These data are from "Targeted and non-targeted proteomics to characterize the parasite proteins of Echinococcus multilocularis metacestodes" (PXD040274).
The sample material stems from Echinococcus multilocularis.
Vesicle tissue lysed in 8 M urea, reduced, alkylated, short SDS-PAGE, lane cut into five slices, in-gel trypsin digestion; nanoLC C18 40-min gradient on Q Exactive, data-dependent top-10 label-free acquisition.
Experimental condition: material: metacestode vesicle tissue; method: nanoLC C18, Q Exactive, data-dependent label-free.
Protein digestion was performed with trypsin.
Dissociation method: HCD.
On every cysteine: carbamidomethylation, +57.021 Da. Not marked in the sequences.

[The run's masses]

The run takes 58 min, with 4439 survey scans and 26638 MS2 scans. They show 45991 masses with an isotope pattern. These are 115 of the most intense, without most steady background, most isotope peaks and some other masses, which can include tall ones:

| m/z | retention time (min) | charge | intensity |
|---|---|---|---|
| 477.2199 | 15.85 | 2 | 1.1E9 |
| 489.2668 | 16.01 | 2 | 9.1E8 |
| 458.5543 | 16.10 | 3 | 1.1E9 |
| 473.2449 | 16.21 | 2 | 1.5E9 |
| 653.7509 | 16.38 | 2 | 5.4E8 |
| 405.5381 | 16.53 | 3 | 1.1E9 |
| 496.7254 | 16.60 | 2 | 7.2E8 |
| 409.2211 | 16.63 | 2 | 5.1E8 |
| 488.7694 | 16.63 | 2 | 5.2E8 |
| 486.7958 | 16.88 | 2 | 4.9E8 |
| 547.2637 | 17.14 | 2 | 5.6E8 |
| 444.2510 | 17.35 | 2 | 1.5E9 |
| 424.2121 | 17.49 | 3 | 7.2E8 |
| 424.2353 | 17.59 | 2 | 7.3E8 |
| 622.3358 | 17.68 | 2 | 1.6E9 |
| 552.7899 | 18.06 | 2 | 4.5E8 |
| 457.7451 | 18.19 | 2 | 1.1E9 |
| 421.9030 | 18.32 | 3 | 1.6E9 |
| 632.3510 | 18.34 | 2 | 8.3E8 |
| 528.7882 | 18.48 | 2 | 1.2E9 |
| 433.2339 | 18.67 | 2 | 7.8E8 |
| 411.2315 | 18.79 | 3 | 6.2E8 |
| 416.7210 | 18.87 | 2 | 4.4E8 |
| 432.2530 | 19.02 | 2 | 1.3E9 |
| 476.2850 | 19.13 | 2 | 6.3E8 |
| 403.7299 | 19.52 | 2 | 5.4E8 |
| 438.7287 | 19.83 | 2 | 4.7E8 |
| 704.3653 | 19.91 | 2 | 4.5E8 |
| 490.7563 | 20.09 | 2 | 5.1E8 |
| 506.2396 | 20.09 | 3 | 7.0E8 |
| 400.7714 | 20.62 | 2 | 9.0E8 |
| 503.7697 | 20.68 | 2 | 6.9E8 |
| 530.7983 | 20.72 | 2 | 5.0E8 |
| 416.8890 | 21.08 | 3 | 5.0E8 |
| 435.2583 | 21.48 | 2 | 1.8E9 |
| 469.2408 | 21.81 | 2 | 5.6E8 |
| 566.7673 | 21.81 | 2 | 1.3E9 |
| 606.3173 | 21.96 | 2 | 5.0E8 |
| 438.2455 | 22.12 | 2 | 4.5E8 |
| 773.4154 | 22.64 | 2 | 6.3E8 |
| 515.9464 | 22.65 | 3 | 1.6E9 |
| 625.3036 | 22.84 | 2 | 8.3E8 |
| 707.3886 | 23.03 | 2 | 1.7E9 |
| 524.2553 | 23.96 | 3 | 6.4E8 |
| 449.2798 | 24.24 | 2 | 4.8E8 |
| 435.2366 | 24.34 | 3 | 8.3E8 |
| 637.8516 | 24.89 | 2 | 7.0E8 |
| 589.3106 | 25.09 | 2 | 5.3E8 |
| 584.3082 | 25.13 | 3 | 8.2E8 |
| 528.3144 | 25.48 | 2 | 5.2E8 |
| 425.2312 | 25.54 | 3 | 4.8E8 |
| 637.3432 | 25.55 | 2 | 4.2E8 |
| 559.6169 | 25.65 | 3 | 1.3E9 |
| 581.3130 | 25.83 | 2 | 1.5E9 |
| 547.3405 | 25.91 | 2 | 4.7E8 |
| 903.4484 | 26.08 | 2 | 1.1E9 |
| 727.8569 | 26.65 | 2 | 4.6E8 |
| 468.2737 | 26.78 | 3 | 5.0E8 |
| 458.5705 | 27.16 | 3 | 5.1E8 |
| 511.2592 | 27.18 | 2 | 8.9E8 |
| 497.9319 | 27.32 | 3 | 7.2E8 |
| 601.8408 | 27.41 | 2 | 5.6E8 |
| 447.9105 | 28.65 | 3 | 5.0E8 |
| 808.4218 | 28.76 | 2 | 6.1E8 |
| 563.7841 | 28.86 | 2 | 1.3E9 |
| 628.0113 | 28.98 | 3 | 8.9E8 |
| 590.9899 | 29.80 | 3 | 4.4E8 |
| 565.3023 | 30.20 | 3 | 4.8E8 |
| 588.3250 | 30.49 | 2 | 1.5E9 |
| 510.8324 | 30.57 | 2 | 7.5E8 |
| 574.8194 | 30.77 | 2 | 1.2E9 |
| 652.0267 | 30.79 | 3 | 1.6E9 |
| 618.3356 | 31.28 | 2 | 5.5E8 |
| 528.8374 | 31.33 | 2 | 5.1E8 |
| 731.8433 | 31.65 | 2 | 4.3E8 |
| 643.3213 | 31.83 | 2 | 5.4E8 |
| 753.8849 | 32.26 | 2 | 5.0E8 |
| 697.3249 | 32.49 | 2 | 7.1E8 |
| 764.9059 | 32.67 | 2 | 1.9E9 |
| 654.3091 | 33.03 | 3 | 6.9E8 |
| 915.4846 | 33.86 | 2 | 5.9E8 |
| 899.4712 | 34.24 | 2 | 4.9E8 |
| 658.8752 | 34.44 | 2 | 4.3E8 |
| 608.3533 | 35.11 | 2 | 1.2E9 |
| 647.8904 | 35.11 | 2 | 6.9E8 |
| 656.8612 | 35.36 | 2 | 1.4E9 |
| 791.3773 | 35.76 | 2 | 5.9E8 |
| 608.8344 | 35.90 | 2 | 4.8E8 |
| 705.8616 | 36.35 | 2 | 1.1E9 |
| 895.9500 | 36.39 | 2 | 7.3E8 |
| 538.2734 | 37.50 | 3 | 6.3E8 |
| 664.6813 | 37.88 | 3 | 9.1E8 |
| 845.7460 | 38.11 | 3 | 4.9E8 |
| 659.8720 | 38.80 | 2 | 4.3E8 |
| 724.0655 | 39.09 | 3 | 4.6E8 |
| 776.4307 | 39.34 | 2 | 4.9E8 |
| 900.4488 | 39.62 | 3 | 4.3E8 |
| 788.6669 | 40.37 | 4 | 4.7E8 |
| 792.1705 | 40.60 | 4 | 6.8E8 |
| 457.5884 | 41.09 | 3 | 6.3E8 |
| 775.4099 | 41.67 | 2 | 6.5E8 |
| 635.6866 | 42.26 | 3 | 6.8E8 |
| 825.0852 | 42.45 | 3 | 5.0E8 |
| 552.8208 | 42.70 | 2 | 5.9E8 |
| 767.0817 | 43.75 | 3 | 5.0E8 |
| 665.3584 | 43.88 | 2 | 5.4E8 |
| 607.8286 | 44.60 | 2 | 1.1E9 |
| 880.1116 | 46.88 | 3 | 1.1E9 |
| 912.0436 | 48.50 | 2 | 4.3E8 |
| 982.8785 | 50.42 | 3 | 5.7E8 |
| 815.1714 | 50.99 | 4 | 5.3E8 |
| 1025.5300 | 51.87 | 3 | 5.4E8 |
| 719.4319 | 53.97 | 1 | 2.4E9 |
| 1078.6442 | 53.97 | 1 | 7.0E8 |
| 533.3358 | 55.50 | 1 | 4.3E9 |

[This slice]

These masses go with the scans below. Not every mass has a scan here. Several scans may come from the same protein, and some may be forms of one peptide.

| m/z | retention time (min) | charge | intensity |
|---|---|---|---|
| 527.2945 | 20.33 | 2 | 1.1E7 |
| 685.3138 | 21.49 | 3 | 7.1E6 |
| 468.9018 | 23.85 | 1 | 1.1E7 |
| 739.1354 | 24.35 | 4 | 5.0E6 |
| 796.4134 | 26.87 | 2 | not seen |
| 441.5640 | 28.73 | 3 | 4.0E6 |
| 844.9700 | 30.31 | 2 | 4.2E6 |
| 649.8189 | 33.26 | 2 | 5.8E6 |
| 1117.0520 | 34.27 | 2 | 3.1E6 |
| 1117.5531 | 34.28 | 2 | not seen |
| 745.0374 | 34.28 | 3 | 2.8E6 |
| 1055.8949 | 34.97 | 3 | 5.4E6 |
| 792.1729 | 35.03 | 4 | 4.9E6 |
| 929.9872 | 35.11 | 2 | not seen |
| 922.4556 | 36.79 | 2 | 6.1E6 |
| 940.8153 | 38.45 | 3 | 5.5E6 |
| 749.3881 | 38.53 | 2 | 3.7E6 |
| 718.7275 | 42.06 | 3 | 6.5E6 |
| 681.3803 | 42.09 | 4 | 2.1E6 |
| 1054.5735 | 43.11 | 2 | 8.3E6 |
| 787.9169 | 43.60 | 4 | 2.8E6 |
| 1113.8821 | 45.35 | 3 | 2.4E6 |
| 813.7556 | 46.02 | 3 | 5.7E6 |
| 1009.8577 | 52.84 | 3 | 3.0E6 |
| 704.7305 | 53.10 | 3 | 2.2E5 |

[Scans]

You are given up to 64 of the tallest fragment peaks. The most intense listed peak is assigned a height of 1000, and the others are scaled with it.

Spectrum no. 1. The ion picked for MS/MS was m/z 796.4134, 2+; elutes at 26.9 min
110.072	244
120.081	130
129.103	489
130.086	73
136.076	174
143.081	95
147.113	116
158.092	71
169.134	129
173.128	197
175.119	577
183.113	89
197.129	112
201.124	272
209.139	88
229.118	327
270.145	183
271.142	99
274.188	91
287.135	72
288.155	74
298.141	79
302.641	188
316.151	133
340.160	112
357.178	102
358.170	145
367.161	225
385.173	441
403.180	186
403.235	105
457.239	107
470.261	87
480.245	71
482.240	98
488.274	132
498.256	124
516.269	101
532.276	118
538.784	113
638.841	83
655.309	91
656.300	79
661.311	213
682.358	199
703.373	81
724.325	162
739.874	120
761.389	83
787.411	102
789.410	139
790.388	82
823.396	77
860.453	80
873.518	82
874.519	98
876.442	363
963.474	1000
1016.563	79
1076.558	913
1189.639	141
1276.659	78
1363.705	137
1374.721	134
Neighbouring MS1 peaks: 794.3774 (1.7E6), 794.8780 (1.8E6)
Candidate peptides:
#1 LDSSILSSKEELDR - very strong, 99%
Fragment matches:
m/z 175.119: y1
m/z 403.235: y3
m/z 532.276: y4
m/z 661.311: y5
m/z 789.410: y6
m/z 876.442: y7
m/z 963.474: y8
m/z 482.240: y8++
m/z 1076.558: y9
m/z 538.784: y9++
m/z 1189.639: y10
m/z 1276.659: y11
m/z 638.841: y11++
m/z 1363.705: y12
m/z 682.358: y12++
m/z 739.874: y13++
m/z 229.118: b2
m/z 316.151: b3
m/z 403.180: b4
m/z 516.269: b5
m/z 158.092: y1-NH3
m/z 298.141: b3-H2O
m/z 385.173: b4-H2O
m/z 498.256: b5-H2O
m/z 201.124: a2
m/z 288.155: a3
m/z 488.274: a5
m/z 787.411: precursor-H2O++

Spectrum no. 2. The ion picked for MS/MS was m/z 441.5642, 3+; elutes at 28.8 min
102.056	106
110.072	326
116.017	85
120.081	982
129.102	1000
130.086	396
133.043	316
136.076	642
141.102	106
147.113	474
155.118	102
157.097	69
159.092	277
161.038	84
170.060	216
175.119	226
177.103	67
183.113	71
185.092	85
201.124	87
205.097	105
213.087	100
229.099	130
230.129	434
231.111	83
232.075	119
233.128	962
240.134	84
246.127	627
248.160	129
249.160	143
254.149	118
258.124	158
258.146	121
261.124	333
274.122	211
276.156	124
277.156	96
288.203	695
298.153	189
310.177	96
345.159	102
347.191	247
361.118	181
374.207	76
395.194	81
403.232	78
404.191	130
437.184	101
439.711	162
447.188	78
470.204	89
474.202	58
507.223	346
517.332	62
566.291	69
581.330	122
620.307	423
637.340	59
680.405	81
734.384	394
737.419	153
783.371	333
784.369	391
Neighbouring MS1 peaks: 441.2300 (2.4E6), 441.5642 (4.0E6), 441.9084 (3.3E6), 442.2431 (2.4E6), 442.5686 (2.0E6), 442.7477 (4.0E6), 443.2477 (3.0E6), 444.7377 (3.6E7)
Candidate peptides:
#1 CLWKPAYDIR picked at isotope +1 - very strong, 99%
Fragment matches:
m/z 175.119: y1
m/z 288.203: y2
m/z 403.232: y3
m/z 566.291: y4
m/z 637.340: y5
m/z 734.384: y6
m/z 581.330: y9++
m/z 274.122: b2
m/z 620.307: y5-NH3
m/z 133.043: a1
m/z 246.127: a2
m/z 447.188: internal PAYD
m/z 136.076: Y immonium
m/z 159.092: W immonium

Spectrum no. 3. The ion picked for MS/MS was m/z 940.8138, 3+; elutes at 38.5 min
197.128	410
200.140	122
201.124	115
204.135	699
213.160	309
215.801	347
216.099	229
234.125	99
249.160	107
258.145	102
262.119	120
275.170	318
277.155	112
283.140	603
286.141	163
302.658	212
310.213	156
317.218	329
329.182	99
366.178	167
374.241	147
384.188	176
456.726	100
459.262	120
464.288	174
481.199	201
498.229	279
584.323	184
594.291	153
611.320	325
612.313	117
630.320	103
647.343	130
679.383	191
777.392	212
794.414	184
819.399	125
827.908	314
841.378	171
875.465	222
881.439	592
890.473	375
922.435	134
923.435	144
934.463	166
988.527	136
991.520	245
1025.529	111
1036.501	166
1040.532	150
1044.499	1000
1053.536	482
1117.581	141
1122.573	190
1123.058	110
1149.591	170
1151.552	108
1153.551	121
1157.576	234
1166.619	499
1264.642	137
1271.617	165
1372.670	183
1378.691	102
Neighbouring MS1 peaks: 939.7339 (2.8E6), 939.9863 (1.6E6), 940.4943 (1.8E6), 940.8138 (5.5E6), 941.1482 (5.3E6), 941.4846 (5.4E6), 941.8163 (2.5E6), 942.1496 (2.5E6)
Candidate peptides:
#1 VKNSSNFYILPGQTNIYSDNTFIGK - very strong, 98%
Fragment matches:
m/z 204.135: y2
m/z 317.218: y3
m/z 464.288: y4
m/z 679.383: y6
m/z 794.414: y7
m/z 881.439: y8
m/z 1044.499: y9
m/z 1157.576: y10
m/z 1271.617: y11
m/z 1372.670: y12
m/z 827.908: y15++
m/z 630.320: b6
m/z 777.392: b7
m/z 1053.536: b9
m/z 1166.619: b10
m/z 819.399: y15-NH3++
m/z 612.313: b6-H2O
m/z 922.435: b8-H2O
m/z 923.435: b8-NH3
m/z 1036.501: b9-NH3
m/z 1149.591: b10-NH3
m/z 216.099: internal TN
m/z 234.125: internal NF-CO
m/z 249.160: internal YI-CO
m/z 262.119: internal NF
m/z 277.155: internal YI
m/z 283.140: internal PGQ
m/z 329.182: internal TNI
m/z 384.188: internal PGQT
m/z 498.229: internal PGQTN

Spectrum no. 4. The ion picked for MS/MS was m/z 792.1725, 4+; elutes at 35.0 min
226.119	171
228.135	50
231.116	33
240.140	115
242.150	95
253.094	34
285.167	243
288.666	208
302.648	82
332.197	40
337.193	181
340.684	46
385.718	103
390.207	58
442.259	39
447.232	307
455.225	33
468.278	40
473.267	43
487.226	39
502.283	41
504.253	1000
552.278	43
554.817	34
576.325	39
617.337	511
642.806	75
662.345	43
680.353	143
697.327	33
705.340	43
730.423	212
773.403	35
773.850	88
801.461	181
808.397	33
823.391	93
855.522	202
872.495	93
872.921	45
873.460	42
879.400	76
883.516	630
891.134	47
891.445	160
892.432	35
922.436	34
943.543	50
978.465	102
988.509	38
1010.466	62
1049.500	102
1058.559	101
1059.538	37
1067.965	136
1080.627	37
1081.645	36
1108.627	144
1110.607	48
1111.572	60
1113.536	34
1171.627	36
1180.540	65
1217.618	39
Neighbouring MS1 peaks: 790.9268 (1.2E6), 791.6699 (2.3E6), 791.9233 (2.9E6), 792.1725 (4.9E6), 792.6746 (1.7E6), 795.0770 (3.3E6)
Candidate peptides:
#1 RQPPPPPLPQPTQQQNSTIDAAALIGGGSAR picked at isotope +2 - strong, 95%
Fragment matches:
m/z 390.207: y4
m/z 447.232: y5
m/z 504.253: y6
m/z 617.337: y7
m/z 730.423: y8
m/z 801.461: y9
m/z 872.495: y10
m/z 1058.559: y12
m/z 285.167: b2
m/z 240.140: b4++
m/z 576.325: b5
m/z 288.666: b5++
m/z 337.193: b6++
m/z 385.718: b7++
m/z 883.516: b8
m/z 442.259: b8++
m/z 1108.627: b10
m/z 554.817: b10++
m/z 1217.618: b23++
m/z 487.226: y6-NH3
m/z 988.509: b18-NH3++
m/z 855.522: a8
m/z 1080.627: a10
m/z 226.119: internal QP
m/z 228.135: internal IGG
m/z 455.225: internal QPTQ
m/z 552.278: internal PQPTQ
m/z 697.327: internal PTQQQN

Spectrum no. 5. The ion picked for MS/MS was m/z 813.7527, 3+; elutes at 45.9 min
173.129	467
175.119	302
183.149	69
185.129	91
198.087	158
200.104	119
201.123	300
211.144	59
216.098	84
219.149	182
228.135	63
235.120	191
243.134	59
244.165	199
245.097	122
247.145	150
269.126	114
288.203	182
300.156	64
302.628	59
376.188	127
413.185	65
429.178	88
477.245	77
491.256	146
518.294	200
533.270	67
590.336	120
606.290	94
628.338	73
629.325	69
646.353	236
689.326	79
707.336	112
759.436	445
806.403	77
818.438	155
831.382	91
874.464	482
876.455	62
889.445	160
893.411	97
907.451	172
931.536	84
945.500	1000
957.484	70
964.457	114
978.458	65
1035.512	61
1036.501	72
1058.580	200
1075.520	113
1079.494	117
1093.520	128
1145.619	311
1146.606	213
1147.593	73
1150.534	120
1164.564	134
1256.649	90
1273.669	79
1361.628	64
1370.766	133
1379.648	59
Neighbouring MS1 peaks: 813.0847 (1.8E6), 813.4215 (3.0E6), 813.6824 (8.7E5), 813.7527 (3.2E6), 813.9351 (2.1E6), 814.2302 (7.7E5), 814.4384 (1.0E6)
Candidate peptides:
#1 TVPHLEETWAQSIADLQTELR picked at isotope +2 - very strong, 99%
Fragment matches:
m/z 175.119: y1
m/z 288.203: y2
m/z 518.294: y4
m/z 646.353: y5
m/z 759.436: y6
m/z 874.464: y7
m/z 945.500: y8
m/z 1058.580: y9
m/z 1145.619: y10
m/z 1273.669: y11
m/z 201.123: b2
m/z 806.403: b7
m/z 907.451: b8
m/z 1093.520: b9
m/z 1164.564: b10
m/z 1379.648: b12
m/z 1075.520: b19++
m/z 628.338: y5-H2O
m/z 629.325: y5-NH3
m/z 1256.649: y11-NH3
m/z 889.445: b8-H2O
m/z 173.129: a2
m/z 185.129: internal IA
m/z 198.087: internal QS-H2O
m/z 200.104: internal AQ
m/z 216.098: internal QS
m/z 235.120: internal PH
m/z 243.134: internal LE
m/z 300.156: internal IAD
m/z 477.245: internal PHLE
m/z 606.290: internal PHLEE
m/z 707.336: internal PHLEET

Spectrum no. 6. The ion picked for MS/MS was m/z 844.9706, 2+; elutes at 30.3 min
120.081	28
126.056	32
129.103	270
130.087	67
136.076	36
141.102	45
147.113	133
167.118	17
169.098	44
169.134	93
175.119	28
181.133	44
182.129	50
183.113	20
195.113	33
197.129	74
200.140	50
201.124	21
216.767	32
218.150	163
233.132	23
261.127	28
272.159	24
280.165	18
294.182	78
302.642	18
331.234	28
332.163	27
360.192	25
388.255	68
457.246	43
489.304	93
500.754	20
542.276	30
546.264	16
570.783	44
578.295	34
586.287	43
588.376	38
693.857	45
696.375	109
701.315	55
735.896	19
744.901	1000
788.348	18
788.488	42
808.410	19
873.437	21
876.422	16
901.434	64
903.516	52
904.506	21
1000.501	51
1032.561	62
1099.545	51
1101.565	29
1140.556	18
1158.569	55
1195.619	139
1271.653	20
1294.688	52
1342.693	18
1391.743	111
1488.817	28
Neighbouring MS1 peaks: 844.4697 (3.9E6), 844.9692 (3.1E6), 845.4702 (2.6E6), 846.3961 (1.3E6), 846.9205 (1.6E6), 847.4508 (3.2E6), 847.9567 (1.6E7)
Candidate peptides:
#1 KAPPVYEDSLVTGLAK picked at isotope +1 - very strong, 99%
Fragment matches:
m/z 147.113: y1
m/z 218.150: y2
m/z 331.234: y3
m/z 388.255: y4
m/z 489.304: y5
m/z 588.376: y6
m/z 788.488: y8
m/z 903.516: y9
m/z 1032.561: y10
m/z 1195.619: y11
m/z 1294.688: y12
m/z 1391.743: y13
m/z 696.375: y13++
m/z 744.901: y14++
m/z 200.140: b2
m/z 735.896: b14++
m/z 129.103: y1-H2O
m/z 130.087: y1-NH3
m/z 201.124: y2-NH3
m/z 182.129: b2-H2O
m/z 183.113: b2-NH3
m/z 280.165: b3-NH3
m/z 542.276: b10-NH3++
m/z 141.102: internal AP-CO
m/z 167.118: internal PP-CO
m/z 169.098: internal AP
m/z 169.134: internal PV-CO
m/z 195.113: internal PP
m/z 197.129: internal PV
m/z 272.159: internal TGL
m/z 294.182: internal PPV
m/z 360.192: internal PVY
m/z 457.246: internal PPVY
m/z 586.287: internal PPVYE
m/z 701.315: internal PPVYED
m/z 136.076: Y immonium

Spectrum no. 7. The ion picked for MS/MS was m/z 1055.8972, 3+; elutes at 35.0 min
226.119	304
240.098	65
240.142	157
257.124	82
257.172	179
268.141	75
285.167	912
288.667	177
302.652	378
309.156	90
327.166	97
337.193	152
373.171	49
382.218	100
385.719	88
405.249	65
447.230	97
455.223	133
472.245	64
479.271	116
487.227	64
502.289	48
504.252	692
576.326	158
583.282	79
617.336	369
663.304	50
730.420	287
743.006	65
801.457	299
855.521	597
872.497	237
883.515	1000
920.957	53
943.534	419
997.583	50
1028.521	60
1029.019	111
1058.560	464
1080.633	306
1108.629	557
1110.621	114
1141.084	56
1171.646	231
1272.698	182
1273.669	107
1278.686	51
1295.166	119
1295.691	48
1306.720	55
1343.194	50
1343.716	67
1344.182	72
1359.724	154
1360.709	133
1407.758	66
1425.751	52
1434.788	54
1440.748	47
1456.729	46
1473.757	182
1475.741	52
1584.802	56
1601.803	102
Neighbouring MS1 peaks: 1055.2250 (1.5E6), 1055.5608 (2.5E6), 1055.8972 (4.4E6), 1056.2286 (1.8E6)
Candidate peptides:
#1 RQPPPPPLPQPTQQQNSTIDAAALIGGGSAR picked at isotope +2 - very strong, 99%
Fragment matches:
m/z 447.230: y5
m/z 504.252: y6
m/z 617.336: y7
m/z 730.420: y8
m/z 801.457: y9
m/z 872.497: y10
m/z 943.534: y11
m/z 1058.560: y12
m/z 1171.646: y13
m/z 1272.698: y14
m/z 1359.724: y15
m/z 1473.757: y16
m/z 1028.521: y21++
m/z 1141.084: y23++
m/z 1343.194: y27++
m/z 285.167: b2
m/z 382.218: b3
m/z 479.271: b4
m/z 240.142: b4++
m/z 576.326: b5
m/z 288.667: b5++
m/z 337.193: b6++
m/z 385.719: b7++
m/z 883.515: b8
m/z 1108.629: b10
m/z 1306.720: b12
m/z 1434.788: b13
m/z 487.227: y6-NH3
m/z 1456.729: y16-NH3
m/z 1584.802: y17-NH3
m/z 920.957: y19-NH3++
m/z 268.141: b2-NH3
m/z 257.172: a2
m/z 855.521: a8
m/z 1080.633: a10
m/z 226.119: internal QP
m/z 257.124: internal QQ
m/z 309.156: internal QPT-H2O
m/z 327.166: internal QPT
m/z 405.249: internal PPPL
m/z 455.223: internal QPTQ
m/z 583.282: internal PTQQQ
m/z 1029.019: y21++ 13C

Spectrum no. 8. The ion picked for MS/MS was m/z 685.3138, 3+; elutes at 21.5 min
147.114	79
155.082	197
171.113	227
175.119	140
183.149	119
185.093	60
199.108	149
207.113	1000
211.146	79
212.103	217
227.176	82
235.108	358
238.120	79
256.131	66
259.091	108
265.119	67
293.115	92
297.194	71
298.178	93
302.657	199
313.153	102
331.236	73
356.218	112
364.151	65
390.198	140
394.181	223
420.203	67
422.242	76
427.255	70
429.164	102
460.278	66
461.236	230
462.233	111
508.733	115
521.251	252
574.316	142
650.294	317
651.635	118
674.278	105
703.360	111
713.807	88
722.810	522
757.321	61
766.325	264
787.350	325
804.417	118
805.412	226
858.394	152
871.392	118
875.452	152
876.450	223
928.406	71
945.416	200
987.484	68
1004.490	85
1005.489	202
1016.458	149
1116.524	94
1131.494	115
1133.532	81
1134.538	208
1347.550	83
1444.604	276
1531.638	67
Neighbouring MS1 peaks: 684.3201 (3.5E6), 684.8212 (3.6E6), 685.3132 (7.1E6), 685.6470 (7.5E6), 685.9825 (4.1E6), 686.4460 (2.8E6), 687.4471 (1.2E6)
Candidate peptides:
#1 TPGGPLSPSEDASAHETMNR - very strong, 99%
Fragment matches:
m/z 175.119: y1
m/z 420.203: y3
m/z 521.251: y4
m/z 650.294: y5
m/z 787.350: y6
m/z 394.181: y6++
m/z 858.394: y7
m/z 945.416: y8
m/z 1016.458: y9
m/z 508.733: y9++
m/z 1131.494: y10
m/z 1347.550: y12
m/z 674.278: y12++
m/z 1444.604: y13
m/z 722.810: y13++
m/z 1531.638: y14
m/z 766.325: y14++
m/z 871.392: y16++
m/z 928.406: y18++
m/z 651.635: y19+++
m/z 199.108: b2
m/z 256.131: b3
m/z 313.153: b4
m/z 713.807: y13-H2O++
m/z 757.321: y14-H2O++
m/z 238.120: b3-H2O
m/z 171.113: a2
m/z 155.082: internal PG
m/z 183.149: internal PL-CO
m/z 185.093: internal SP
m/z 211.146: internal PL
m/z 212.103: internal PGG
m/z 298.178: internal PLS
m/z 422.242: internal PGGPL
m/z 429.164: internal PSED
Likely interfering peptide: AYEEATEIANEK/2 at m/z 684.32, with y1 147.114, b2 235.108, b3 364.151, y3 390.198, y4 461.236, y5 574.316, y6 703.360, y8 875.452, y9 1004.490, y10 1133.532

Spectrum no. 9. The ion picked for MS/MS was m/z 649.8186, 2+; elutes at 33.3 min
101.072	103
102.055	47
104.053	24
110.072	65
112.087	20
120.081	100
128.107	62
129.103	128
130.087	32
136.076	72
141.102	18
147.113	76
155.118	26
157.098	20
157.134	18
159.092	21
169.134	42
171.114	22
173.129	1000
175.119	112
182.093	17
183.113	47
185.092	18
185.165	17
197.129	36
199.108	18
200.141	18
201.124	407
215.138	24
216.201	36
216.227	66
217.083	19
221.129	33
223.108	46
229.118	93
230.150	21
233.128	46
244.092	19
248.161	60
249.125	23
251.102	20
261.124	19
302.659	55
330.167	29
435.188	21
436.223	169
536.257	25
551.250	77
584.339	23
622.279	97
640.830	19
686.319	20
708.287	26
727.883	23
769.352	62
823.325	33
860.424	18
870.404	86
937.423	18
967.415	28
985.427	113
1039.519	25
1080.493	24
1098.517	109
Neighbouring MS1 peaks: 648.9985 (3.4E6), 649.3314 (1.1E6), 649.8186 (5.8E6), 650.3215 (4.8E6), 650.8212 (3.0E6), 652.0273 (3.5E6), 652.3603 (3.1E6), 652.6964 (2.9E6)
Candidate peptides:
#1 TVLDTFADGMTK - very strong, 99%
Fragment matches:
m/z 147.113: y1
m/z 248.161: y2
m/z 436.223: y4
m/z 551.250: y5
m/z 769.352: y7
m/z 870.404: y8
m/z 985.427: y9
m/z 1098.517: y10
m/z 201.124: b2
m/z 129.103: y1-H2O
m/z 130.087: y1-NH3
m/z 230.150: y2-H2O
m/z 967.415: y9-H2O
m/z 183.113: b2-H2O
m/z 173.129: a2
m/z 217.083: internal DT
m/z 221.129: internal TF-CO
m/z 229.118: internal LD
m/z 244.092: internal ADG
m/z 249.125: internal TF
m/z 330.167: internal LDT
m/z 435.188: internal DTFA
m/z 104.053: M immonium
m/z 120.081: F immonium

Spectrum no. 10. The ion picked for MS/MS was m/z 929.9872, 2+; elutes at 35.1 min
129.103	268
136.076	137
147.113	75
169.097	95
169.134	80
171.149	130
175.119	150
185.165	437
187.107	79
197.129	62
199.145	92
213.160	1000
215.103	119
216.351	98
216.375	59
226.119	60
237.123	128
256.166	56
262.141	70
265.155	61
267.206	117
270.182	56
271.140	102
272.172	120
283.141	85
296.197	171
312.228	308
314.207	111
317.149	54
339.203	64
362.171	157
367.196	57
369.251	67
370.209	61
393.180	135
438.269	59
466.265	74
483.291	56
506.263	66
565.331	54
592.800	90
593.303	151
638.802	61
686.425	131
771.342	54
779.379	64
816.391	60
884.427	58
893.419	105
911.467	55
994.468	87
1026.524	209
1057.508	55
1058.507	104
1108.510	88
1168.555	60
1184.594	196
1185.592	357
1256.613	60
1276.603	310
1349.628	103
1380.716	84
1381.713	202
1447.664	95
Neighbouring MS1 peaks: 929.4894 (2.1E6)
Candidate peptides: unassigned

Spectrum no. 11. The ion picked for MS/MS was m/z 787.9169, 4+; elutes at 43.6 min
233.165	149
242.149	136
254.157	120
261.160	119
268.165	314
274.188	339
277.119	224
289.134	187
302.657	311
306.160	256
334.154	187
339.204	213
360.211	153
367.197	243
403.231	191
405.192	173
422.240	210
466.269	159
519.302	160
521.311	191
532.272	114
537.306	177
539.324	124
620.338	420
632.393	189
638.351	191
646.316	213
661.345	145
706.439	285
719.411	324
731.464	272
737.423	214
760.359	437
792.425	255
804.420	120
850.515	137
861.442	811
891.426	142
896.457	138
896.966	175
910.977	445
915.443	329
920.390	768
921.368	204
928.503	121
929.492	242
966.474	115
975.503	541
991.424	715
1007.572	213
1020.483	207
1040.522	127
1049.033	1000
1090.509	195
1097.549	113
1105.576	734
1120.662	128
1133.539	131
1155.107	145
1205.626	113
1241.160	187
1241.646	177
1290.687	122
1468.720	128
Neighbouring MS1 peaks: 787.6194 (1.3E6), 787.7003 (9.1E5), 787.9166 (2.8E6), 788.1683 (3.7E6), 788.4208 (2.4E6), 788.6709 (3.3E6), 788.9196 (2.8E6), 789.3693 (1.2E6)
Candidate peptides:
#1 TTPTPAVATVIFEVPRPPAIVACNNEEVR - very strong, 99%
Fragment matches:
m/z 274.188: y2
m/z 403.231: y3
m/z 532.272: y4
m/z 646.316: y5
m/z 760.359: y6
m/z 920.390: y7
m/z 991.424: y8
m/z 1468.720: y13
m/z 861.442: y15++
m/z 910.977: y16++
m/z 975.503: y17++
m/z 1049.033: y18++
m/z 1105.576: y19++
m/z 1155.107: y20++
m/z 1205.626: y21++
m/z 1241.160: y22++
m/z 1290.687: y23++
m/z 1040.522: y18-NH3++
m/z 233.165: internal IF-CO
m/z 242.149: internal AVA
m/z 261.160: internal IF
m/z 268.165: internal PAV
m/z 277.119: internal FE
m/z 339.204: internal PAVA
m/z 367.197: internal PTPA
m/z 466.269: internal PTPAV
m/z 519.302: internal PRPPA
m/z 537.306: internal PTPAVA
m/z 539.324: internal PAVATV
m/z 632.393: internal PRPPAI

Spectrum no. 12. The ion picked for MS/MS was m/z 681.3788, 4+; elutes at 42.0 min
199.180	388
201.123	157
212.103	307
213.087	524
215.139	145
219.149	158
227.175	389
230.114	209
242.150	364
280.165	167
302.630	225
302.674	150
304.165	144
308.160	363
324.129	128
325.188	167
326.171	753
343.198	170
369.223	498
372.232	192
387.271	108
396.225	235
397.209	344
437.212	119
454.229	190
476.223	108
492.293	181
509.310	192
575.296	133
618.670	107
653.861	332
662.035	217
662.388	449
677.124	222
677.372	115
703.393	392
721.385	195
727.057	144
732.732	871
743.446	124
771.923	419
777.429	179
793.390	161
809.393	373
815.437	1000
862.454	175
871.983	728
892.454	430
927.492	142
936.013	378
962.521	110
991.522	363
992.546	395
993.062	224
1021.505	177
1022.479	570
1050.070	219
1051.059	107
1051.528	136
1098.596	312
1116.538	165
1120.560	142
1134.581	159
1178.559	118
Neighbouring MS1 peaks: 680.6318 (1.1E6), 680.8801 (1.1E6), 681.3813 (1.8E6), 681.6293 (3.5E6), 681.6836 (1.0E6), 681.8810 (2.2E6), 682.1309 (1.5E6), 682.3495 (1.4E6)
Candidate peptides:
#1 QTLALPDLQLSHVTVFTDRAELVR - very strong, 99%
Fragment matches:
m/z 387.271: y3
m/z 743.446: y6
m/z 372.232: y6++
m/z 653.861: y11++
m/z 703.393: y12++
m/z 771.923: y13++
m/z 815.437: y14++
m/z 871.983: y15++
m/z 936.013: y16++
m/z 992.546: y17++
m/z 662.035: y17+++
m/z 1050.070: y18++
m/z 1098.596: y19++
m/z 732.732: y19+++
m/z 230.114: b2
m/z 343.198: b3
m/z 927.492: y16-NH3++
m/z 212.103: b2-H2O
m/z 213.087: b2-NH3
m/z 325.188: b3-H2O
m/z 326.171: b3-NH3
m/z 396.225: b4-H2O
m/z 397.209: b4-NH3
m/z 509.310: b5-H2O
m/z 721.385: b7-H2O
m/z 962.521: b9-H2O
m/z 677.124: precursor-NH3++++
m/z 201.123: internal LS
m/z 215.139: internal TL
m/z 242.150: internal LQ
m/z 454.229: internal PDLQ
m/z 677.372: precursor-NH3++++ 13C

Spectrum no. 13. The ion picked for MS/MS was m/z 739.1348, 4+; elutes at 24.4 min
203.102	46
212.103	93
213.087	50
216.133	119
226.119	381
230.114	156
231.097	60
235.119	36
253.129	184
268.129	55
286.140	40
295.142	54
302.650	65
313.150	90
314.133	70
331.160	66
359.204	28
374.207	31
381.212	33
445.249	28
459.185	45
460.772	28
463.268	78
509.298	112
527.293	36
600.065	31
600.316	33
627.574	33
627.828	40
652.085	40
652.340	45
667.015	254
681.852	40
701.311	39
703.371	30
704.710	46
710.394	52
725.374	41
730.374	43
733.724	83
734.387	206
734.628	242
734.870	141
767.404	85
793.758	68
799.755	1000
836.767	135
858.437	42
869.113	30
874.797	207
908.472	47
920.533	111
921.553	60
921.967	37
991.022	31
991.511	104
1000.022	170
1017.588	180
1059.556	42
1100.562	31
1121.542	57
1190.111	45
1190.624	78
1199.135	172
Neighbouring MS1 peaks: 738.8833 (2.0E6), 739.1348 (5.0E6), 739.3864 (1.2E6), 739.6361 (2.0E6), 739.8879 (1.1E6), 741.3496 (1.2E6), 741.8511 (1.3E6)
Candidate peptides:
#1 QTTPQPTSLPSVSSASSSRPPRPVSSASR picked at isotope +1 - strong, 90%
Fragment matches:
m/z 703.371: y7
m/z 527.293: y10++
m/z 858.437: y17++
m/z 1000.022: y20++
m/z 667.015: y20+++
m/z 704.710: y21+++
m/z 733.724: y22+++
m/z 767.404: y23+++
m/z 1199.135: y24++
m/z 799.755: y24+++
m/z 874.797: y26+++
m/z 908.472: y27+++
m/z 230.114: b2
m/z 331.160: b3
m/z 991.022: y20-H2O++
m/z 991.511: y20-NH3++
m/z 1190.111: y24-H2O++
m/z 1190.624: y24-NH3++
m/z 212.103: b2-H2O
m/z 213.087: b2-NH3
m/z 313.150: b3-H2O
m/z 314.133: b3-NH3
m/z 1121.542: b11-NH3
m/z 734.387: precursor-H2O++++
m/z 734.628: precursor-NH3++++
m/z 203.102: internal TT
m/z 226.119: internal PQ
m/z 268.129: internal PTS-H2O
m/z 286.140: internal PTS

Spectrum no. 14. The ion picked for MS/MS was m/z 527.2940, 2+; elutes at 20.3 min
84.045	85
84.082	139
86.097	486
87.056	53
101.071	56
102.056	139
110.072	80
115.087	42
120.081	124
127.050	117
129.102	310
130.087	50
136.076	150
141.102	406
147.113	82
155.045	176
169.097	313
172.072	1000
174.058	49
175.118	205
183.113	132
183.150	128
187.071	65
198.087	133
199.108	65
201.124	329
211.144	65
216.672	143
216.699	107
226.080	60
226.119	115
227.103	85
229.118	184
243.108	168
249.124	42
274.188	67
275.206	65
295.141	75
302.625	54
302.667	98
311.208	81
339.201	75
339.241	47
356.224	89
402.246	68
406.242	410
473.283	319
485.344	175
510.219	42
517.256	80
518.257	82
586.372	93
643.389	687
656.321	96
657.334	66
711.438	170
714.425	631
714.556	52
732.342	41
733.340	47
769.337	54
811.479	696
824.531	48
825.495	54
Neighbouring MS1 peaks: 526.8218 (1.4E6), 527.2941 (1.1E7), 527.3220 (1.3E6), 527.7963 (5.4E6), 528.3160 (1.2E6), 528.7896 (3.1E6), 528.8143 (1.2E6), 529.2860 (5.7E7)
Candidate peptides:
#1 GNAPAGLAQVR - very strong, 99%
Fragment matches:
m/z 175.118: y1
m/z 274.188: y2
m/z 402.246: y3
m/z 473.283: y4
m/z 586.372: y5
m/z 643.389: y6
m/z 714.425: y7
m/z 811.479: y8
m/z 406.242: y8++
m/z 172.072: b2
m/z 243.108: b3
m/z 155.045: b2-NH3
m/z 226.080: b3-NH3
m/z 141.102: internal AP-CO
m/z 169.097: internal AP
m/z 226.119: internal PAG
m/z 339.201: internal PAGL
m/z 84.045: Q-NH3 immonium
m/z 86.097: L/I immonium
m/z 87.056: N immonium
m/z 101.071: Q immonium

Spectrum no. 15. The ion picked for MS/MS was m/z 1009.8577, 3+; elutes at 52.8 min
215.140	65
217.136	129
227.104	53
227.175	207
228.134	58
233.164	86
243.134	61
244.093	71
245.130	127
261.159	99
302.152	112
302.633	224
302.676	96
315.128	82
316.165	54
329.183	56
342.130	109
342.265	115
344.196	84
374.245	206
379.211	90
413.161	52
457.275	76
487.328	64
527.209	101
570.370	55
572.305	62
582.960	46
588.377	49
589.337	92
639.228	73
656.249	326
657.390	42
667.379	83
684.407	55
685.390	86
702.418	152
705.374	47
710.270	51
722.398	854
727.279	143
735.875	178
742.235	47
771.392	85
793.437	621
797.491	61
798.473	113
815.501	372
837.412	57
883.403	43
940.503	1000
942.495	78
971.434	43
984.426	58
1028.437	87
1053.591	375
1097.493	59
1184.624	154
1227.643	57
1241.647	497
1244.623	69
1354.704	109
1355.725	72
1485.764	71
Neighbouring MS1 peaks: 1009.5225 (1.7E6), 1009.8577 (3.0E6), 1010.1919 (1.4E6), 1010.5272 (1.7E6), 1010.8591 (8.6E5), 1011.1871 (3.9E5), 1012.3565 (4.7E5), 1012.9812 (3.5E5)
Candidate peptides:
#1 ILFLTNLPEDANEAMLGMLFAPFVGFR picked at isotope +1 - very strong, 99%
Fragment matches:
m/z 379.211: y3
m/z 722.398: y6
m/z 793.437: y7
m/z 940.503: y8
m/z 1053.591: y9
m/z 1184.624: y10
m/z 1241.647: y11
m/z 1485.764: y13
m/z 227.175: b2
m/z 374.245: b3
m/z 487.328: b4
m/z 588.377: b5
m/z 702.418: b6
m/z 815.501: b7
m/z 1227.643: b11
m/z 705.374: y6-NH3
m/z 570.370: b5-H2O
m/z 684.407: b6-H2O
m/z 685.390: b6-NH3
m/z 797.491: b7-H2O
m/z 798.473: b7-NH3
m/z 215.140: internal LT
m/z 217.136: internal ML-CO
m/z 227.104: internal PE
m/z 228.134: internal NL
m/z 233.164: internal LF-CO
m/z 244.093: internal NE
m/z 245.130: internal ML
m/z 261.159: internal LF
m/z 302.152: internal MLG
m/z 315.128: internal ANE
m/z 316.165: internal FAP
m/z 329.183: internal LTN
m/z 342.130: internal PED
m/z 344.196: internal PFV
m/z 527.209: internal PEDAN
m/z 656.249: internal PEDANE

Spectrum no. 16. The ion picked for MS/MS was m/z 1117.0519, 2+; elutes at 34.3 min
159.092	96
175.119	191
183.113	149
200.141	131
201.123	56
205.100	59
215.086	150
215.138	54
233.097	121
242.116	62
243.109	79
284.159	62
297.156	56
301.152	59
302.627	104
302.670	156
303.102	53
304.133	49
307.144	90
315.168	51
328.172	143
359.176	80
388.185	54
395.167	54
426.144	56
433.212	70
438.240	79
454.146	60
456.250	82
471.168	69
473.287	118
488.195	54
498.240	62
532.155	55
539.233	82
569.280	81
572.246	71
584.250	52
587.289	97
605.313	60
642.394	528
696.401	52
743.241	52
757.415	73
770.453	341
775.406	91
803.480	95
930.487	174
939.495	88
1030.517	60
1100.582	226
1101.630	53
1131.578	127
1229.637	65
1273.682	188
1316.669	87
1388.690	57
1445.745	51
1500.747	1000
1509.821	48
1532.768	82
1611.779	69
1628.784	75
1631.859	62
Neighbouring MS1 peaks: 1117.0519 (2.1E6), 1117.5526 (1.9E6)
Candidate peptides:
#1 MTLSTAQPSSEGLCPSLGLQR - very strong, 99%
Fragment matches:
m/z 175.119: y1
m/z 473.287: y4
m/z 770.453: y7
m/z 930.487: y8
m/z 1100.582: y10
m/z 1229.637: y11
m/z 1316.669: y12
m/z 1500.747: y14
m/z 1628.784: y15
m/z 233.097: b2
m/z 433.212: b4
m/z 456.250: y4-NH3
m/z 1611.779: y15-NH3
m/z 215.086: b2-H2O
m/z 328.172: b3-H2O
m/z 587.289: b6-H2O
m/z 205.100: a2
m/z 183.113: internal LS-H2O
m/z 201.123: internal LS
m/z 215.138: internal TL
m/z 297.156: internal AQP
m/z 301.152: internal TAQ
m/z 388.185: internal STAQ

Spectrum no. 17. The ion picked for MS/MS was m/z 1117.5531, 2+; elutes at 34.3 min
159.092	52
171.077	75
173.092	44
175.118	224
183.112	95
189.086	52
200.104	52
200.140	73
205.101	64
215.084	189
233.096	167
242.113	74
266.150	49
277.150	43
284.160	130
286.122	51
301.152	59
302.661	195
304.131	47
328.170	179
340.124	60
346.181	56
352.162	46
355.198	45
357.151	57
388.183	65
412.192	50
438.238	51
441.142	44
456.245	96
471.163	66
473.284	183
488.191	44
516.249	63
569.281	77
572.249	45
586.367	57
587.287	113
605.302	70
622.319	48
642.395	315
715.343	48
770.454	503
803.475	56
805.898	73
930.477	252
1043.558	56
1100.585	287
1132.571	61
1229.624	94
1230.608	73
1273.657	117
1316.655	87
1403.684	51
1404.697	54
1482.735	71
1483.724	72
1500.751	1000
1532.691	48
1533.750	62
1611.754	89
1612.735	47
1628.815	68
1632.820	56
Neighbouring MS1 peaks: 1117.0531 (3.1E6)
Candidate peptides:
#1 MTLSTAQPSSEGLCPSLGLQR picked at isotope +1 - very strong, 99%
Fragment matches:
m/z 175.118: y1
m/z 473.284: y4
m/z 586.367: y5
m/z 770.454: y7
m/z 930.477: y8
m/z 1043.558: y9
m/z 1100.585: y10
m/z 1229.624: y11
m/z 1316.655: y12
m/z 1403.684: y13
m/z 1500.751: y14
m/z 1628.815: y15
m/z 233.096: b2
m/z 346.181: b3
m/z 605.302: b6
m/z 1482.735: y14-H2O
m/z 1483.724: y14-NH3
m/z 1611.754: y15-NH3
m/z 805.898: y15-H2O++
m/z 215.084: b2-H2O
m/z 328.170: b3-H2O
m/z 516.249: b5-H2O
m/z 587.287: b6-H2O
m/z 715.343: b7-H2O
m/z 205.101: a2
m/z 171.077: internal ST-H2O
m/z 173.092: internal TA
m/z 189.086: internal ST
m/z 200.104: internal AQ
m/z 301.152: internal TAQ
m/z 355.198: internal PSLG
m/z 388.183: internal STAQ
m/z 1404.697: y13 13C

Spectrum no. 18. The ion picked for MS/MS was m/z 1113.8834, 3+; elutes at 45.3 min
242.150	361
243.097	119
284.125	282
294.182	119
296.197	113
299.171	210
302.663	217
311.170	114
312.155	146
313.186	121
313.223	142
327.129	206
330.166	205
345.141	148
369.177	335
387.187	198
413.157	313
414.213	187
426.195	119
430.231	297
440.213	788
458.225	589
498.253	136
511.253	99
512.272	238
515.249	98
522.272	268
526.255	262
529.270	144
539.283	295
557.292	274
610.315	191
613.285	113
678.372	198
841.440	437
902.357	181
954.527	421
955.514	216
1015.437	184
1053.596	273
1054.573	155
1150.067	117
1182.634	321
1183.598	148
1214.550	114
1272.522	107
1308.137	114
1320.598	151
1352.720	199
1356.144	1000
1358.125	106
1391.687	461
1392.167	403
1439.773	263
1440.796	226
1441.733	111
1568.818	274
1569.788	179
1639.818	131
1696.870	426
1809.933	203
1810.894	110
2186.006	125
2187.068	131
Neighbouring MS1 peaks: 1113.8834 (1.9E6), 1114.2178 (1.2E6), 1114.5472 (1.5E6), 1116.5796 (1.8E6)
Candidate peptides:
#1 SELGAVAPGEELSCELGAESGIEVIYRPMFK picked at isotope +1 - very strong, 99%
Fragment matches:
m/z 294.182: y2
m/z 522.272: y4
m/z 678.372: y5
m/z 841.440: y6
m/z 954.527: y7
m/z 1053.596: y8
m/z 1182.634: y9
m/z 1352.720: y11
m/z 1439.773: y12
m/z 1568.818: y13
m/z 1696.870: y15
m/z 1809.933: y16
m/z 1150.067: y20++
m/z 1356.144: y24++
m/z 1391.687: y25++
m/z 330.166: b3
m/z 387.187: b4
m/z 458.225: b5
m/z 557.292: b6
m/z 312.155: b3-H2O
m/z 369.177: b4-H2O
m/z 440.213: b5-H2O
m/z 539.283: b6-H2O
m/z 610.315: b7-H2O
m/z 430.231: a5
m/z 242.150: internal LGA
m/z 284.125: internal PGE
m/z 299.171: internal GAVA
m/z 345.141: internal GAES
m/z 526.255: internal PGEEL
m/z 613.285: internal PGEELS

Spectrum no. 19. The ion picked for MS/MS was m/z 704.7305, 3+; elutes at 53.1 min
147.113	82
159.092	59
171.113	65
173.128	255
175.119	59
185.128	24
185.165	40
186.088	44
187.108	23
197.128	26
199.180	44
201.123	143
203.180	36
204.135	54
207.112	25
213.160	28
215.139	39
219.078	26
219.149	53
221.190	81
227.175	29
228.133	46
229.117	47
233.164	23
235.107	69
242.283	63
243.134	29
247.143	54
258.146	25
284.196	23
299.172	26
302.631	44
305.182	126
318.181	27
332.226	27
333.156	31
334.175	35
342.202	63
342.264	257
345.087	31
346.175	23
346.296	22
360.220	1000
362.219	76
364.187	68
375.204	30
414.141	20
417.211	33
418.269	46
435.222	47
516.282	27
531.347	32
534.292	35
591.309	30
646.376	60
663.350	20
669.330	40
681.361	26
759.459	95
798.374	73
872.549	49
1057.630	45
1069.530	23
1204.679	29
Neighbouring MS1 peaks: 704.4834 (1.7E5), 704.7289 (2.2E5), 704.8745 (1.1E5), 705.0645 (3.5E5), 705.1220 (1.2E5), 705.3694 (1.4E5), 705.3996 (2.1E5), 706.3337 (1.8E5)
Candidate peptides:
#1 SLYAVFVQFGQILDIITGK - very strong, 99%
Fragment matches:
m/z 147.113: y1
m/z 204.135: y2
m/z 305.182: y3
m/z 418.269: y4
m/z 531.347: y5
m/z 646.376: y6
m/z 759.459: y7
m/z 872.549: y8
m/z 1057.630: y10
m/z 1204.679: y11
m/z 201.123: b2
m/z 364.187: b3
m/z 435.222: b4
m/z 534.292: b5
m/z 681.361: b6
m/z 187.108: y2-NH3
m/z 346.175: b3-H2O
m/z 417.211: b4-H2O
m/z 516.282: b5-H2O
m/z 663.350: b6-H2O
m/z 173.128: a2
m/z 299.172: internal GQI
m/z 318.181: internal AVF
m/z 333.156: internal QFG
m/z 334.175: internal YAV
m/z 342.202: internal ILD
m/z 375.204: internal FVQ

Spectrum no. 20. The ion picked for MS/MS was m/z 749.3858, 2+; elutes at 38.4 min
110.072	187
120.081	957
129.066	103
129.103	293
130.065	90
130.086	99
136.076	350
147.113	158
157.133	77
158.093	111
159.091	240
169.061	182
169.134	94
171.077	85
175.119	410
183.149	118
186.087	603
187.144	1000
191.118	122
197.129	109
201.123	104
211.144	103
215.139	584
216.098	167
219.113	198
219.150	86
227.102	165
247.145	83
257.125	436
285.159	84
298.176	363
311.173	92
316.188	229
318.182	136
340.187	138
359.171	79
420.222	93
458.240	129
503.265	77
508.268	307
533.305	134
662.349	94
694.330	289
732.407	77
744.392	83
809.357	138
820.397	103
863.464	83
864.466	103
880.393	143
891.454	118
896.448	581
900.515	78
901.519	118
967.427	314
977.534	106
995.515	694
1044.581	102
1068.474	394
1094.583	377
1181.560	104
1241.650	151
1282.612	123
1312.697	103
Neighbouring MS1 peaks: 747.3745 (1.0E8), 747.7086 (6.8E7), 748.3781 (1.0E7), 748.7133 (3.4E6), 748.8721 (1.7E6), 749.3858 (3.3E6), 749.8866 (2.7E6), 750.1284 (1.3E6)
Candidate peptides:
#1 GQAFVVFSEISSAR - very strong, 99%
Fragment matches:
m/z 175.119: y1
m/z 420.222: y4
m/z 533.305: y5
m/z 662.349: y6
m/z 896.448: y8
m/z 995.515: y9
m/z 1094.583: y10
m/z 1241.650: y11
m/z 1312.697: y12
m/z 186.087: b2
m/z 257.125: b3
m/z 503.265: b5
m/z 169.061: b2-NH3
m/z 158.093: a2
m/z 318.182: internal AFV
m/z 120.081: F immonium

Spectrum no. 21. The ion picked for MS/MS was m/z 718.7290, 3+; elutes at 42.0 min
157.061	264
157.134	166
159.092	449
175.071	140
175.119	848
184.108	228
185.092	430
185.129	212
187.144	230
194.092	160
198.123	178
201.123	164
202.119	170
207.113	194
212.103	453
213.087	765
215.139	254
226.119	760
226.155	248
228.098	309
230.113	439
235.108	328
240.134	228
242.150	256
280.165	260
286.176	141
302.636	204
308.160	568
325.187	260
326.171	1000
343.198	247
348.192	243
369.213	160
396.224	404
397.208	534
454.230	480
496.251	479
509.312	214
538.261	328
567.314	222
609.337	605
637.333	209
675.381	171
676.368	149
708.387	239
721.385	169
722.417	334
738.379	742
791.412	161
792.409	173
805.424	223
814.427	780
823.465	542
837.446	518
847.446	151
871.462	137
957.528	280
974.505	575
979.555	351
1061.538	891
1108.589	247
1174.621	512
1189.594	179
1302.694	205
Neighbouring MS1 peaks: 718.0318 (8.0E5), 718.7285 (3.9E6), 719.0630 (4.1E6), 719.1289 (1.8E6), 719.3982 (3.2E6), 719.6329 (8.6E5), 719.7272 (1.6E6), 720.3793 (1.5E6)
Relative to scan 12, this peptide measures about 568.32 Da lighter. The peaks in common include scan 12's b2 and b3. Shifted by that mass, divided by the ion's charge: that scan's y6 to 175.119 (y1 here), y17++ to 708.387 (y12++ here), y19++ to 814.427 (y14++ here).
Candidate peptides:
#1 QTLALPDLQLSHVTVFTDR - strong, 90%
Fragment matches:
m/z 175.119: y1
m/z 538.261: y4
m/z 637.333: y5
m/z 738.379: y6
m/z 837.446: y7
m/z 974.505: y8
m/z 1061.538: y9
m/z 1174.621: y10
m/z 708.387: y12++
m/z 814.427: y14++
m/z 230.113: b2
m/z 343.198: b3
m/z 805.424: y14-H2O++
m/z 212.103: b2-H2O
m/z 213.087: b2-NH3
m/z 325.187: b3-H2O
m/z 326.171: b3-NH3
m/z 396.224: b4-H2O
m/z 397.208: b4-NH3
m/z 509.312: b5-H2O
m/z 721.385: b7-H2O
m/z 202.119: a2
m/z 157.134: internal LA-CO
m/z 185.129: internal LA
m/z 187.144: internal TL-CO
m/z 201.123: internal LS
m/z 215.139: internal TL
m/z 242.150: internal LQ
m/z 286.176: internal TLA
m/z 348.192: internal TVF
m/z 454.230: internal PDLQ
m/z 567.314: internal PDLQL

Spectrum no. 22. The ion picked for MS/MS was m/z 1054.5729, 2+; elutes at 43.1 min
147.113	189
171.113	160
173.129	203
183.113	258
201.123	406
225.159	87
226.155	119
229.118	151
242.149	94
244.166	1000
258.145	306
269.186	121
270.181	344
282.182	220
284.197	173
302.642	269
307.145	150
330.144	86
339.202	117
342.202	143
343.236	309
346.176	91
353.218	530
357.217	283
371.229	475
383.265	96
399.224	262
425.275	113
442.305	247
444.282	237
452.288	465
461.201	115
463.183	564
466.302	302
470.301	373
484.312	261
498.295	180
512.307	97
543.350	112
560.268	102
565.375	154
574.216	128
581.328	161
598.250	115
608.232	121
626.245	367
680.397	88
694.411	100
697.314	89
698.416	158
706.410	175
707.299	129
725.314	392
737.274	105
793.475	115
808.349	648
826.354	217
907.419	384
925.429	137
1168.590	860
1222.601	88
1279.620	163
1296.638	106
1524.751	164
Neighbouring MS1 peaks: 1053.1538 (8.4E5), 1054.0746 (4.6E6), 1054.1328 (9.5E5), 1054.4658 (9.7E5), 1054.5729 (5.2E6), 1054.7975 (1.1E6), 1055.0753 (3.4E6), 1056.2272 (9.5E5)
Candidate peptides:
#1 VTVGLIDLQPSYDYVTVPK picked at isotope +1 - very strong, 99%
Fragment matches:
m/z 147.113: y1
m/z 244.166: y2
m/z 343.236: y3
m/z 444.282: y4
m/z 543.350: y5
m/z 706.410: y6
m/z 1168.590: y10
m/z 1296.638: y11
m/z 1524.751: y13
m/z 201.123: b2
m/z 357.217: b4
m/z 470.301: b5
m/z 698.416: b7
m/z 226.155: y2-H2O
m/z 1279.620: y11-NH3
m/z 183.113: b2-H2O
m/z 282.182: b3-H2O
m/z 339.202: b4-H2O
m/z 452.288: b5-H2O
m/z 565.375: b6-H2O
m/z 680.397: b7-H2O
m/z 793.475: b8-H2O
m/z 173.129: a2
m/z 442.305: a5
m/z 171.113: internal GL
m/z 229.118: internal ID
m/z 242.149: internal LQ
m/z 258.145: internal TVG
m/z 270.181: internal VGL
m/z 284.197: internal GLI
m/z 342.202: internal LID
m/z 371.229: internal TVGL
m/z 383.265: internal VGLI
m/z 399.224: internal GLID
m/z 463.183: internal PSYD
m/z 626.245: internal PSYDY
m/z 725.314: internal PSYDYV

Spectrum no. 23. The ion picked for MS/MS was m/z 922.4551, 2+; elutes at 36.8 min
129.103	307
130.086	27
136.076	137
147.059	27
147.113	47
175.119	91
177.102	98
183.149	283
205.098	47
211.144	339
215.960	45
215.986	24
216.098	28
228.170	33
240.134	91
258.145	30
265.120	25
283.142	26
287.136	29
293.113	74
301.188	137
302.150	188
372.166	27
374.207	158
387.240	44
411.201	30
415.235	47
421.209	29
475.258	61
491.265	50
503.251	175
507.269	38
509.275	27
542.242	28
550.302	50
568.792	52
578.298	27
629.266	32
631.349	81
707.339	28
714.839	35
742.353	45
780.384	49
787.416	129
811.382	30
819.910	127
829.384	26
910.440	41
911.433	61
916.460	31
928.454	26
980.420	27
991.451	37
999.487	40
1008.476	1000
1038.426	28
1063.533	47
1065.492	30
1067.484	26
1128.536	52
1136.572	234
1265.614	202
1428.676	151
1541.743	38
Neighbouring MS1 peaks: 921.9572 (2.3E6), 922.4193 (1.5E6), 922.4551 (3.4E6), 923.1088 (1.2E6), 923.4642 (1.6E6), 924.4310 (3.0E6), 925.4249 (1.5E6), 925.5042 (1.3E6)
Candidate peptides:
#1 GFPLYEKPMCINFAR picked at isotope +1 - very strong, 99%
Fragment matches:
m/z 175.119: y1
m/z 507.269: y4
m/z 780.384: y6
m/z 911.433: y7
m/z 1008.476: y8
m/z 1136.572: y9
m/z 568.792: y9++
m/z 1265.614: y10
m/z 1428.676: y11
m/z 714.839: y11++
m/z 819.910: y13++
m/z 205.098: b2
m/z 302.150: b3
m/z 415.235: b4
m/z 578.298: b5
m/z 707.339: b6
m/z 1063.533: b9
m/z 991.451: y8-NH3
m/z 177.102: a2
m/z 387.240: a4
m/z 550.302: a5
m/z 183.149: internal PL-CO
m/z 211.144: internal PL
m/z 240.134: internal EK-H2O
m/z 258.145: internal EK
m/z 265.120: internal YE-CO
m/z 293.113: internal YE
m/z 374.207: internal PLY
m/z 421.209: internal YEK
m/z 503.251: internal PLYE
m/z 631.349: internal PLYEK
m/z 136.076: Y immonium

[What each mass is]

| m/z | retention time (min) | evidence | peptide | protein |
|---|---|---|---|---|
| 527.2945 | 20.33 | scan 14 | GNAPAGLAQVR | Protein F37C4.5 (A0A068YA85) |
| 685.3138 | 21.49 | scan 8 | TPGGPLSPSEDASAHETMNR | Protein F37C4.5 (A0A068YA85) |
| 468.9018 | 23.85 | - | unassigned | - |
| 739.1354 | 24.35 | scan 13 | QTTPQPTSLPSVSSASSSRPPRPVSSASR picked at isotope +1 | Protein F37C4.5 (A0A068YA85) |
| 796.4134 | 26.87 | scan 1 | LDSSILSSKEELDR | Protein F37C4.5 (A0A068YA85) |
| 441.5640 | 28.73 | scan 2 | CLWKPAYDIR picked at isotope +1 | Protein F37C4.5 (A0A068YA85) |
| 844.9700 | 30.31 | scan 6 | KAPPVYEDSLVTGLAK picked at isotope +1 | Protein F37C4.5 (A0A068YA85) |
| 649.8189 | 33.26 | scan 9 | TVLDTFADGMTK | Protein F37C4.5 (A0A068YA85) |
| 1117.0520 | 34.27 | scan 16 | MTLSTAQPSSEGLCPSLGLQR | Protein F37C4.5 (A0A068YA85) |
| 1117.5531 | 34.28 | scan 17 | MTLSTAQPSSEGLCPSLGLQR picked at isotope +1 | Protein F37C4.5 (A0A068YA85) |
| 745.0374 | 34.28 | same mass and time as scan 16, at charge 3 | MTLSTAQPSSEGLCPSLGLQR | Protein F37C4.5 (A0A068YA85) |
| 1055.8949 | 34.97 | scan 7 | RQPPPPPLPQPTQQQNSTIDAAALIGGGSAR picked at isotope +2 | U1 small nuclear ribonucleoprotein a (A0A068YGD2) |
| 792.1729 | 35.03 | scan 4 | RQPPPPPLPQPTQQQNSTIDAAALIGGGSAR picked at isotope +2 | U1 small nuclear ribonucleoprotein a (A0A068YGD2) |
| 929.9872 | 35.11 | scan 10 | unassigned | - |
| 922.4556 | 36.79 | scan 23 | GFPLYEKPMCINFAR picked at isotope +1 | U1 small nuclear ribonucleoprotein a (A0A068YGD2) |
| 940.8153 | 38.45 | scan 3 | VKNSSNFYILPGQTNIYSDNTFIGK | Protein F37C4.5 (A0A068YA85) |
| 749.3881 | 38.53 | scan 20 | GQAFVVFSEISSAR | U1 small nuclear ribonucleoprotein a (A0A068YGD2) |
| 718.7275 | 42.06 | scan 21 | QTLALPDLQLSHVTVFTDR | Protein F37C4.5 (A0A068YA85) |
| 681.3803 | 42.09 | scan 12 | QTLALPDLQLSHVTVFTDRAELVR | Protein F37C4.5 (A0A068YA85) |
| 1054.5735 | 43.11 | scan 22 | VTVGLIDLQPSYDYVTVPK picked at isotope +1 | Protein F37C4.5 (A0A068YA85) |
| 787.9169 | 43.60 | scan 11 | TTPTPAVATVIFEVPRPPAIVACNNEEVR | Protein F37C4.5 (A0A068YA85) |
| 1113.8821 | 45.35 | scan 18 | SELGAVAPGEELSCELGAESGIEVIYRPMFK picked at isotope +1 | Protein F37C4.5 (A0A068YA85) |
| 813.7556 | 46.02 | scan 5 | TVPHLEETWAQSIADLQTELR picked at isotope +2 | Protein F37C4.5 (A0A068YA85) |
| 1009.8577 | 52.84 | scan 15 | ILFLTNLPEDANEAMLGMLFAPFVGFR picked at isotope +1 | U1 small nuclear ribonucleoprotein a (A0A068YGD2) |
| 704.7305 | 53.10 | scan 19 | SLYAVFVQFGQILDIITGK | U1 small nuclear ribonucleoprotein a (A0A068YGD2) |

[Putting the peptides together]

- Scans 1, 2, 3, 5, 6, 8, 9, 11, 12, 13, 14, 16, 17, 18, 21 and 22: 15 peptides of Protein F37C4.5 (A0A068YA85). These scans cover residues 343-362, 370-404, 451-471, 492-503, 535-550, 585-598, 648-657, 686-706, 711-739, 829-876 and 887-942 of its 1050 residues.
- Scans 4, 7, 15, 19, 20 and 23: 5 peptides of U1 small nuclear ribonucleoprotein a (EmuJ_001138100, A0A068YGD2). These scans cover residues 55-73, 79-92, 100-114, 133-163 and 224-250 of its 297 residues.